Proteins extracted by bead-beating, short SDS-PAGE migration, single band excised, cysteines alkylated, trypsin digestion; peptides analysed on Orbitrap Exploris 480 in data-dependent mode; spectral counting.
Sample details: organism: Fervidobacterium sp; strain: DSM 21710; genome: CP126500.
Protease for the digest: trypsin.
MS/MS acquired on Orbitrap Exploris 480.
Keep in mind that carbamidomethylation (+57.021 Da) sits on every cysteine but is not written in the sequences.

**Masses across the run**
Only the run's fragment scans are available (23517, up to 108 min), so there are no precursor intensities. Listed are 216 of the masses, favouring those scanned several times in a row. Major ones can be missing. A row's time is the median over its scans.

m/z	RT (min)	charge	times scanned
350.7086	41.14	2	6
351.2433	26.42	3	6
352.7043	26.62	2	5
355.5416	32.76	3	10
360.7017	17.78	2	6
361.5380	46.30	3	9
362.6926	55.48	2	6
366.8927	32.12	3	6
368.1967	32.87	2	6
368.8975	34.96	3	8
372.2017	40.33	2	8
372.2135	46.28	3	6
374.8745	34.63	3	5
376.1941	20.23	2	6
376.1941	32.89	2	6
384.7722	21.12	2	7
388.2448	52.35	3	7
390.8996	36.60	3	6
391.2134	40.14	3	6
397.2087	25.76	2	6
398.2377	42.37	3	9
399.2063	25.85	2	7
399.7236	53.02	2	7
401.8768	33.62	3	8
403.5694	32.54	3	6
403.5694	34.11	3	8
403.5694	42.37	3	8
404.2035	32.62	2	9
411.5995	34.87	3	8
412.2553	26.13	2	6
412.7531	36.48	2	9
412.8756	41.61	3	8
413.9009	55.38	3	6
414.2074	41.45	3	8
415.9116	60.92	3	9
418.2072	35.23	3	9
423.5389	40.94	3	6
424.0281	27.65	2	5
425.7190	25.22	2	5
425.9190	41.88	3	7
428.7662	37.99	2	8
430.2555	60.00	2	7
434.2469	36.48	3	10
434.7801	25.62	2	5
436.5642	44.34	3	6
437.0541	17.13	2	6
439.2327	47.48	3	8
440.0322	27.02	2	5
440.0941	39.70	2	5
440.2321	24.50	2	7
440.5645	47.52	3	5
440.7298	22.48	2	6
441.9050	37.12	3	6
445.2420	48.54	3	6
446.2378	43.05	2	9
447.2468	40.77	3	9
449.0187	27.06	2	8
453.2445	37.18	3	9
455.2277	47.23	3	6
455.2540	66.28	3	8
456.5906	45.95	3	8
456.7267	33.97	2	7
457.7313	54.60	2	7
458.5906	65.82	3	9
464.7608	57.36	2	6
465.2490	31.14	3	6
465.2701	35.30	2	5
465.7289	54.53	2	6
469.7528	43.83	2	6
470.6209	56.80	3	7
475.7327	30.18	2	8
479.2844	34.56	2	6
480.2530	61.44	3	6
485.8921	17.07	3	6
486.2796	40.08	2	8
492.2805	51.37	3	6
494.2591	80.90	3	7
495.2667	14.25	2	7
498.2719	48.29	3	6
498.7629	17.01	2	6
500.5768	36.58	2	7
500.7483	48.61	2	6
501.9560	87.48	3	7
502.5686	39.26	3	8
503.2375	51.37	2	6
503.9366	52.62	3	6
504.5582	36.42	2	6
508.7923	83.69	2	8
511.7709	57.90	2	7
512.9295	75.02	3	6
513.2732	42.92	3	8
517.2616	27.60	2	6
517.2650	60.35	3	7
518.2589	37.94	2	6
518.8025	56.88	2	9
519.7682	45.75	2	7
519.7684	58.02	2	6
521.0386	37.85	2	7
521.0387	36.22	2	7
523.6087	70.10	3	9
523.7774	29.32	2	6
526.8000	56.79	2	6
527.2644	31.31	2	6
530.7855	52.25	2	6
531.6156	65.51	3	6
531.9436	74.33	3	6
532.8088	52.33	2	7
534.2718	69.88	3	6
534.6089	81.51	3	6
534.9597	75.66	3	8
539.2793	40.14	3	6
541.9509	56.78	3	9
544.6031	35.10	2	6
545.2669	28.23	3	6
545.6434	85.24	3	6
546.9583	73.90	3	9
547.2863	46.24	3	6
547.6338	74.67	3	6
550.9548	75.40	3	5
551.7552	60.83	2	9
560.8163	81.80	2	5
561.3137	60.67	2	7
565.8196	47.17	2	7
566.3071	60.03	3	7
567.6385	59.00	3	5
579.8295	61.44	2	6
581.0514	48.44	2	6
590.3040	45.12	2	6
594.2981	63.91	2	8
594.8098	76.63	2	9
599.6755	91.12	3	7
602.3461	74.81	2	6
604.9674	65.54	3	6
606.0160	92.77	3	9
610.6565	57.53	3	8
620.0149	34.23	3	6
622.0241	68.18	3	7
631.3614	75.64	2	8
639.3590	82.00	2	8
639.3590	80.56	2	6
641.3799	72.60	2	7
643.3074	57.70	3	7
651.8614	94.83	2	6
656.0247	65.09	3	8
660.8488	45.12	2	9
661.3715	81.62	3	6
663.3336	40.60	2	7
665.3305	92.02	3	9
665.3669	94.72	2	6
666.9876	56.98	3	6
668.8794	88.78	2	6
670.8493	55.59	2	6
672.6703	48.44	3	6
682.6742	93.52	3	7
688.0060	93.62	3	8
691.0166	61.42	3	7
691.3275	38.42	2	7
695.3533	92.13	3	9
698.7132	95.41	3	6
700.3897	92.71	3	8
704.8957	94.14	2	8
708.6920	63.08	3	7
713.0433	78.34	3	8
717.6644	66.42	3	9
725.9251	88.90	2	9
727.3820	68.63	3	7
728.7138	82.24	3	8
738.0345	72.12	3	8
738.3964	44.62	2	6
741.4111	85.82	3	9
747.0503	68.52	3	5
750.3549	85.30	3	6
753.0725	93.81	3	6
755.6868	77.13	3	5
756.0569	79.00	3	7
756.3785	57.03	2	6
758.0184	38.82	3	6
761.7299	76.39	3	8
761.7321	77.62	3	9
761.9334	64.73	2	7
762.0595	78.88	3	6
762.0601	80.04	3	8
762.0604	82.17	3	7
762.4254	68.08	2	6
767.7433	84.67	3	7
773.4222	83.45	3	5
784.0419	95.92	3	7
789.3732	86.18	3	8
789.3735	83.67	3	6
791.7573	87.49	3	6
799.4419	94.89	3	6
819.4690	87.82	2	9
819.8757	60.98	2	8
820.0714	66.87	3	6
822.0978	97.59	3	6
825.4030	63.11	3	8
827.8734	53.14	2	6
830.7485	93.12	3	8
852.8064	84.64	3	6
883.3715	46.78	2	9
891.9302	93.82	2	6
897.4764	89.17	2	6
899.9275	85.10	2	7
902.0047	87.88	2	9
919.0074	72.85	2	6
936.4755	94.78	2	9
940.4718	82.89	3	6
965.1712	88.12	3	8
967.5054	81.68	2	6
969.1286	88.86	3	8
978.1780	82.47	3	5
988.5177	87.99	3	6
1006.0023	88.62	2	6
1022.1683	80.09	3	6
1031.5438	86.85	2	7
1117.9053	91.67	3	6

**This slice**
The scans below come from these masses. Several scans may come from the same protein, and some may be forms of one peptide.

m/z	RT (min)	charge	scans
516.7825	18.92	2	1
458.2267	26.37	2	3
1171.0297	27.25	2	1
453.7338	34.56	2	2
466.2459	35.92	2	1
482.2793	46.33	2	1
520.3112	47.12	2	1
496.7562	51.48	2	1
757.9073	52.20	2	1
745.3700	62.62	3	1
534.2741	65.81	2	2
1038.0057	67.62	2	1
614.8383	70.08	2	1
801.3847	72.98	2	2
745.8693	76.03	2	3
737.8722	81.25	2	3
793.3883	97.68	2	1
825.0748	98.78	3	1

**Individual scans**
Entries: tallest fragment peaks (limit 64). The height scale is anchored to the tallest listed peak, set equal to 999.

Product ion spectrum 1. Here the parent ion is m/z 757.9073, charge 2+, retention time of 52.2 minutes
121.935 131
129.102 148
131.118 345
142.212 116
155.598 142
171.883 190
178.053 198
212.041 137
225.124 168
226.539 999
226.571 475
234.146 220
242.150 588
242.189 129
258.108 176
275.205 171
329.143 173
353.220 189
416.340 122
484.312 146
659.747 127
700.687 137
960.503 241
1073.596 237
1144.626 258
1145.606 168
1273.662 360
Matched peaks: 242.150 [b2] | 1273.662 [y11] | 1144.626 [y10] | 960.503 [y8] | 1073.596 [y9] | 234.146 [y2] | 225.124 [b2-NH3] | 129.102 [y1-H2O]
Call: IQEALENEQLLSK
Confidence: 90%

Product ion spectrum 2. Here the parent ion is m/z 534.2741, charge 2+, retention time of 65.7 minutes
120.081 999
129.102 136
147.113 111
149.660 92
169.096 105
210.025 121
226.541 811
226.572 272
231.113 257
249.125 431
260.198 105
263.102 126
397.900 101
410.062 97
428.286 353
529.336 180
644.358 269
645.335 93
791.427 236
Matched peaks: 120.081 [F immonium] | 249.125 [a2] | 428.286 [y4] | 644.358 [y6] | 791.427 [y7] | 529.336 [y5] | 129.102 [y1-H2O] | 263.102 [int FD] | 147.113 [y1] | 169.096 [int PA] | 260.198 [y2]
Call: EFFDTPALK
Confidence: 99%

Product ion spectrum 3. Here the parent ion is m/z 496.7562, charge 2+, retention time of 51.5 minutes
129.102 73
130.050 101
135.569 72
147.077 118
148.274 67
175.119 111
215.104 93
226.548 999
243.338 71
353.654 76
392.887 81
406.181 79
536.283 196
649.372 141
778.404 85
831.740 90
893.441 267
Matched peaks: 893.441 [y7] | 536.283 [y4] | 649.372 [y5] | 175.119 [y1] | 215.104 [b2] | 778.404 [y6]
Call: VDELFVDR
Confidence: 99%

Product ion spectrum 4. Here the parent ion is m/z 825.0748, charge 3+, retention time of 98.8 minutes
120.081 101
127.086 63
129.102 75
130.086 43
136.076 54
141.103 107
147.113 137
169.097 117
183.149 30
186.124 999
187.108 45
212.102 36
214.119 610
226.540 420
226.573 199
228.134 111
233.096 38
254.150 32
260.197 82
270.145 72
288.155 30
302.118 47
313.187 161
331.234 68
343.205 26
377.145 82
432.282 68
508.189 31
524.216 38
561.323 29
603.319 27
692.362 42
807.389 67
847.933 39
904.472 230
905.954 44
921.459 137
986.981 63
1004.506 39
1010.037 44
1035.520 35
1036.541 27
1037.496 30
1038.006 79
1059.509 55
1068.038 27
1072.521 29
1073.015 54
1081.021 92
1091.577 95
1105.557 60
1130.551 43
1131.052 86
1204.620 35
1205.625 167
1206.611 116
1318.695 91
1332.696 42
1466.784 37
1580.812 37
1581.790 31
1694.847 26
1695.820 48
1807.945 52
Matched peaks: 186.124 [a2] | 214.119 [b2] | 1205.625 [y11] | 313.187 [b3] | 147.113 [y1] | 921.459 [y16²⁺] | 169.097 [int VS-H2O] | 228.134 [int IN] | 120.081 [F immonium] | 1091.577 [y10] | 1081.021 [y19²⁺] | 1318.695 [y12] | 1131.052 [y20²⁺+i] | 260.197 [y2] | 377.145 [int FND] | 129.102 [y1-H2O] | 270.145 [int VST-H2O] | 331.234 [y3] | 432.282 [y4] | 807.389 [y7] | 986.981 [y17²⁺] | 1073.015 [y19-NH3²⁺+i] | 187.108 [int VS] | 1130.551 [y20²⁺] | 130.086 [y1-NH3] | 692.362 [y6] | 847.933 [y15²⁺] | 524.216 [int FNDF] | 233.096 [int TM] | 1580.812 [y14] | 508.189 [int MFND] | 288.155 [int VST] | 1037.496 [y18²⁺] | 1072.521 [y19-NH3²⁺] | 561.323 [y5] | 603.319 [y11²⁺] | 1694.847 [y15]
Call: NVVSTMFNDFINGKVDMETAIK
Confidence: 99%

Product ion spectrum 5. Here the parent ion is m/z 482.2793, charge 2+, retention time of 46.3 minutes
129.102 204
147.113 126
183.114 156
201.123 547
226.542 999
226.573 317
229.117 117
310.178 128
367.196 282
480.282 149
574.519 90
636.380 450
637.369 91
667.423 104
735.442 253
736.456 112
Matched peaks: 201.123 [a2] | 636.380 [y6] | 367.196 [y3] | 735.442 [y7] | 129.102 [y1-H2O] | 480.282 [y4] | 310.178 [y2] | 147.113 [y1] | 229.117 [b2]
Call: EVVGVIGYK
Confidence: 99%

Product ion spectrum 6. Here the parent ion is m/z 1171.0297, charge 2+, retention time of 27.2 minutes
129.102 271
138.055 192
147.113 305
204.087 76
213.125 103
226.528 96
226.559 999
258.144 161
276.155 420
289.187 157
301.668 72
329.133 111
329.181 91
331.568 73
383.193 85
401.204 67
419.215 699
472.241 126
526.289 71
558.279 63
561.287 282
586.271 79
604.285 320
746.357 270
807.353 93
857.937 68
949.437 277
Matched peaks: none made
Call: no confident match

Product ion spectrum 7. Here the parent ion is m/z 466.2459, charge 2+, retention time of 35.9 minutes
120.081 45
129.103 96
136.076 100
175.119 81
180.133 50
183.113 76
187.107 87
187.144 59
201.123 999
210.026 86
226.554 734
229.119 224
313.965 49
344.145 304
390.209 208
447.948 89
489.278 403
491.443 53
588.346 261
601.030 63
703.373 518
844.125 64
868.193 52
Matched peaks: 201.123 [a2] | 703.373 [y6] | 489.278 [y4] | 344.145 [b3] | 588.346 [y5] | 229.119 [b2] | 390.209 [y3] | 175.119 [y1]
Call: DLDVVTNR
Confidence: 95%
Next best: IDDVVNTR [5%]
Different peptides fit this precursor.

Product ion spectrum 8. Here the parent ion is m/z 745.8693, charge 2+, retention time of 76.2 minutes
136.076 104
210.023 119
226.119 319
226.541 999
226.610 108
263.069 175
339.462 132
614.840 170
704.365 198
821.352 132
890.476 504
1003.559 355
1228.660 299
Matched peaks: 890.476 [y7] | 1003.559 [y8] | 226.119 [int PQ] | 1228.660 [y10] | 704.365 [y5] | 263.069 [b2] | 614.840 [y10²⁺]
Call: M[Oxidation]DPQLSVWTEIR
Confidence: 90%

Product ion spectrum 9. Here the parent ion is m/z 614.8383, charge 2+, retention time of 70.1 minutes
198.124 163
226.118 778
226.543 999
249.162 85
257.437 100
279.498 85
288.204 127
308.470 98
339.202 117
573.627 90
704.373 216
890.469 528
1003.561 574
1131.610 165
Compared with scan 8, this peptide measures about 262.06 Da lighter. Recurring here: scan 8's y5, y7 and y8.
Matched peaks: 226.118 [b2] | 1003.561 [y8] | 890.469 [y7] | 704.373 [y5] | 1131.610 [y9] | 198.124 [a2] | 288.204 [y2] | 339.202 [b3]
Call: PQLSVWTEIR
Confidence: 99%

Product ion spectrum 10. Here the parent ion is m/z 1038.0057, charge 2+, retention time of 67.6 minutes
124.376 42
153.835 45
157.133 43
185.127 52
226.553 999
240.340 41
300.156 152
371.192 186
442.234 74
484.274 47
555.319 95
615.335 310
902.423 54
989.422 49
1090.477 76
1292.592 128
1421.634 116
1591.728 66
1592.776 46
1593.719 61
Matched peaks: 615.335 [y5] | 371.192 [b4] | 300.156 [b3] | 1292.592 [y12] | 1421.634 [y13] | 555.319 [b6] | 1090.477 [y10] | 1591.728 [y15] | 902.423 [y8] | 185.127 [int IA] | 484.274 [b5] | 157.133 [int IA-CO]
Call: ADIAIAVETTTSGDDPELEK
Confidence: 55%
Next best: ADLAIAVETTTSGDDPELEK [35%]
These differ only by I and L, which have the same mass.

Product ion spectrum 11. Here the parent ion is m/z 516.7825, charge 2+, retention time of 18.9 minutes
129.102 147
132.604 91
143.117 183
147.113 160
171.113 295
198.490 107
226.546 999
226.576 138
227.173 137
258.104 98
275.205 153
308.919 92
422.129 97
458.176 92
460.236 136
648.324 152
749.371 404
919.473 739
Matched peaks: 919.473 [y8] | 749.371 [y6] | 171.113 [b2] | 143.117 [a2] | 147.113 [y1] | 275.205 [y2] | 648.324 [y5] | 129.102 [y1-H2O] | 460.236 [y8²⁺]
Call: IGLTDEEKK
Confidence: 99%

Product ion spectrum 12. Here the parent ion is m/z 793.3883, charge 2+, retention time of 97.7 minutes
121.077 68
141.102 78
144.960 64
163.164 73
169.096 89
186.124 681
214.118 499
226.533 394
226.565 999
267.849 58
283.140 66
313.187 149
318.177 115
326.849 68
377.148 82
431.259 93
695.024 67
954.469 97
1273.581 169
Against scan 4, the neutral mass is about 887.44 Da lighter. The peaks in common include that scan's b2 and b3. Moved by the same mass: that scan's y11 to 318.177 (y3 here), y12 to 431.259 (y4 here).
Matched peaks: 186.124 [a2] | 214.118 [b2] | 1273.581 [y11] | 313.187 [b3] | 318.177 [y3] | 954.469 [y8] | 431.259 [y4] | 377.148 [int FND]
Call: NVVSTMFNDFINGK
Confidence: 90%

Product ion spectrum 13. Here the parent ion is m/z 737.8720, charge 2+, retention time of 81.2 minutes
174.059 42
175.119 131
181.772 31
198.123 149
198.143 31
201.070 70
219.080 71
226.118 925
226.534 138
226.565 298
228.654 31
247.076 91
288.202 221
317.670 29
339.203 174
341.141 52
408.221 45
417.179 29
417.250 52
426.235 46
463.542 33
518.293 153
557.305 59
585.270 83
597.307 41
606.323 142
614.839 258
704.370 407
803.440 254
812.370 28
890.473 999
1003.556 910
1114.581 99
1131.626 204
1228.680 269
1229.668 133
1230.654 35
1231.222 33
Relative to scan 8, this peptide measures about 15.99 Da lighter. The peaks in common include scan 8's y5, y7, y8, y10 and y10²⁺. Moved by the same mass: scan 8's b2 to 247.076.
Matched peaks: 890.473 [y7] | 226.118 [int PQ] | 1003.556 [y8] | 704.370 [y5] | 1228.680 [y10] | 614.839 [y10²⁺] | 803.440 [y6] | 288.202 [y2] | 1131.626 [y9] | 339.203 [int PQL] | 518.293 [y4] | 198.123 [int PQ-CO] | 606.323 [y10-NH3²⁺] | 175.119 [y1] | 1114.581 [y9-NH3] | 247.076 [b2] | 585.270 [b5] | 219.080 [a2] | 557.305 [y9-H2O²⁺] | 417.250 [y3] | 426.235 [int PQLS] | 417.179 [int WTE]
Call: MDPQLSVWTEIR
Confidence: 99%

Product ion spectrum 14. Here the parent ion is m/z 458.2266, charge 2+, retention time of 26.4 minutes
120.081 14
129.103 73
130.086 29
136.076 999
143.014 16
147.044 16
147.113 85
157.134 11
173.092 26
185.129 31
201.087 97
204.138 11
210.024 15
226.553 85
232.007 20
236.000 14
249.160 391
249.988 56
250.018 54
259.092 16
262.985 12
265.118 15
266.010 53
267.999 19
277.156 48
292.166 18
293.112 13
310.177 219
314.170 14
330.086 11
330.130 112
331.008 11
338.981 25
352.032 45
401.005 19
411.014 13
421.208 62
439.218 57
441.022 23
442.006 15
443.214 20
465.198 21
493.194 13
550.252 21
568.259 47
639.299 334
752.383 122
Matched peaks: 136.076 [Y immonium] | 249.160 [a2] | 639.299 [y5] | 310.177 [y2] | 752.383 [y6] | 330.130 [int AEE] | 201.087 [int AE] | 147.113 [y1] | 129.103 [y1-H2O] | 421.208 [y3-H2O] | 439.218 [y3] | 277.156 [b2] | 568.259 [y4] | 185.129 [int LA] | 130.086 [y1-NH3] | 173.092 [int AE-CO] | 550.252 [y4-H2O] | 443.214 [int LAEE] | 292.166 [y2-H2O] | 259.092 [int EE] | 265.118 [int EY-CO] | 314.170 [int LAE] | 493.194 [int AEEY] | 293.112 [int EY] | 157.134 [int LA-CO]
Call: YLAEEYK
Confidence: 99%

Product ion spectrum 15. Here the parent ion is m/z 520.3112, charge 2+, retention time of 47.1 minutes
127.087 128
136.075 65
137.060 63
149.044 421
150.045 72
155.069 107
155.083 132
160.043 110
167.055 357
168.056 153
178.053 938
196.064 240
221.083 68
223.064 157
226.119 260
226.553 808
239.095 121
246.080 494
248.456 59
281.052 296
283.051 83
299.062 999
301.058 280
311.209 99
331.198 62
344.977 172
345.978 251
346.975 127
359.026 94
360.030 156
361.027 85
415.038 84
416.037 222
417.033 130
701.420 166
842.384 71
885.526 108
Matched peaks: 226.119 [b3] | 701.420 [y6] | 155.083 [b2] | 127.087 [a2] | 885.526 [y8]
Call: GPAIIAEQLK
Confidence: 55%
Next best: GPAILAEQLK [35%]
These differ only by I and L, which have the same mass.

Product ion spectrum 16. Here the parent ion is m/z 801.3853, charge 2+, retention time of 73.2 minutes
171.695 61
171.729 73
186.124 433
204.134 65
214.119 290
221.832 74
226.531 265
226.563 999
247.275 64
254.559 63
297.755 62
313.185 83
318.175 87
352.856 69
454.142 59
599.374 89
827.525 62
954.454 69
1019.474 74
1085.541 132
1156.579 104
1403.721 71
Against scan 12, this peptide measures about 15.99 Da heavier. The peaks in common include that scan's b2, b3, y3 and y8.
Matched peaks: 186.124 [a2] | 214.119 [b2] | 318.175 [y3] | 313.185 [b3] | 954.454 [y8] | 204.134 [y2]
Call: NVVSTM[Oxidation]FNDFINGK
Confidence: 90%

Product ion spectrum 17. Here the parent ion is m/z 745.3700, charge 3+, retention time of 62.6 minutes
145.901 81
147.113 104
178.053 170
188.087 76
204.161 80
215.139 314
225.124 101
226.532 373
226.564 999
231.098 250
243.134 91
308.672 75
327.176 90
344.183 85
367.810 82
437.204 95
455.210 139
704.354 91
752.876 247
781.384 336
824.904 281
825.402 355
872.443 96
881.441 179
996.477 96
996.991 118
Matched peaks: 825.402 [y15²⁺+i] | 781.384 [y14²⁺] | 215.139 [a2] | 824.904 [y15²⁺] | 231.098 [int TE] | 752.876 [y13²⁺] | 881.441 [y16²⁺] | 455.210 [b4-H2O] | 147.113 [y1] | 225.124 [b2-H2O] | 872.443 [y16-H2O²⁺] | 996.477 [y18²⁺] | 243.134 [b2] | 704.354 [y12²⁺] | 344.183 [b3]
Call: ELTELSGPSGNEDNVREFIK
Confidence: 90%

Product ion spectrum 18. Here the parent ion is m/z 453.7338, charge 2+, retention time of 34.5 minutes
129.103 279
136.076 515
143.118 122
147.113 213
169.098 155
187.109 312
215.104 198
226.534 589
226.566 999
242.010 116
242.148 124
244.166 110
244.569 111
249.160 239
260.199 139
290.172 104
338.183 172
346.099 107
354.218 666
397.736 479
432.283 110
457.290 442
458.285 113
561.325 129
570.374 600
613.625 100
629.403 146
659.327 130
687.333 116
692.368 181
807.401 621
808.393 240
Compared with scan 4, this peptide measures about 1566.75 Da lighter. Shared peaks include scan 4's y1, y2, y4, y5, y6 and y7.
Matched peaks: 807.401 [y7] | 187.109 [a2] | 129.103 [y1-H2O] | 147.113 [y1] | 215.104 [b2] | 692.368 [y6] | 260.199 [y2] | 561.325 [y5] | 432.283 [y4]
Call: VDMETAIK
Confidence: 99%

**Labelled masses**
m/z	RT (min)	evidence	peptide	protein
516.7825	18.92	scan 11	IGLTDEEKK	ychF
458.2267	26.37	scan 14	YLAEEYK	Sugar ABC transporter substrate-binding protein (A0A172T2I4)
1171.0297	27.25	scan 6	unknown	-
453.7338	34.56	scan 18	VDMETAIK	Sugar ABC transporter substrate-binding protein (A0A172T2I4)
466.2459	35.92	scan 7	DLDVVTNR	ychF
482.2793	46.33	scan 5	EVVGVIGYK	Peptidase M42 (A0A172T510)
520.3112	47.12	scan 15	GPAIIAEQLK (I or L uncertain)	Peptidase M42 (A0A172T510)
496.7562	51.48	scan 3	VDELFVDR	Peptidase M42 (A0A172T510)
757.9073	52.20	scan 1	IQEALENEQLLSK	ychF
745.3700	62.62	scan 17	ELTELSGPSGNEDNVREFIK	Peptidase M42 (A0A172T510)
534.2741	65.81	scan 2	EFFDTPALK	ychF
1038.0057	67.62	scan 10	ADIAIAVETTTSGDDPELEK (I or L uncertain)	Peptidase M42 (A0A172T510)
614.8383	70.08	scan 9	PQLSVWTEIR	Sugar ABC transporter substrate-binding protein (A0A172T2I4)
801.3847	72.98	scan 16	NVVSTM[Oxidation]FNDFINGK	Sugar ABC transporter substrate-binding protein (A0A172T2I4)
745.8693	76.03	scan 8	M[Oxidation]DPQLSVWTEIR	Sugar ABC transporter substrate-binding protein (A0A172T2I4)
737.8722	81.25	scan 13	MDPQLSVWTEIR	Sugar ABC transporter substrate-binding protein (A0A172T2I4)
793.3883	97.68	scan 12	NVVSTMFNDFINGK	Sugar ABC transporter substrate-binding protein (A0A172T2I4)
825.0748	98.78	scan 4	NVVSTMFNDFINGKVDMETAIK	Sugar ABC transporter substrate-binding protein (A0A172T2I4)

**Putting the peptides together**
- Scans 1, 2, 7 and 11: 4 peptides of Redox-regulated ATPase YchF (ychF, A0A7V4NGM7, Fervidobacterium pennivorans). These scans cover residues 62-70, 125-132 and 157-178 of its 354 residues.
- Scans 3, 5, 10, 15 and 17: 5 peptides of Peptidase M42 (JM64_09475, A0A172T510, Fervidobacterium pennivorans). These scans cover residues 7-26, 33-40, 102-110 and 205-234 of its 335 residues.
- Scans 4, 8, 9, 12, 13, 14, 16 and 18: 6 peptides of Sugar ABC transporter substrate-binding protein (JM64_03595, A0A172T2I4, Fervidobacterium pennivorans). These scans cover residues 371-404 and 413-419 of its 419 residues.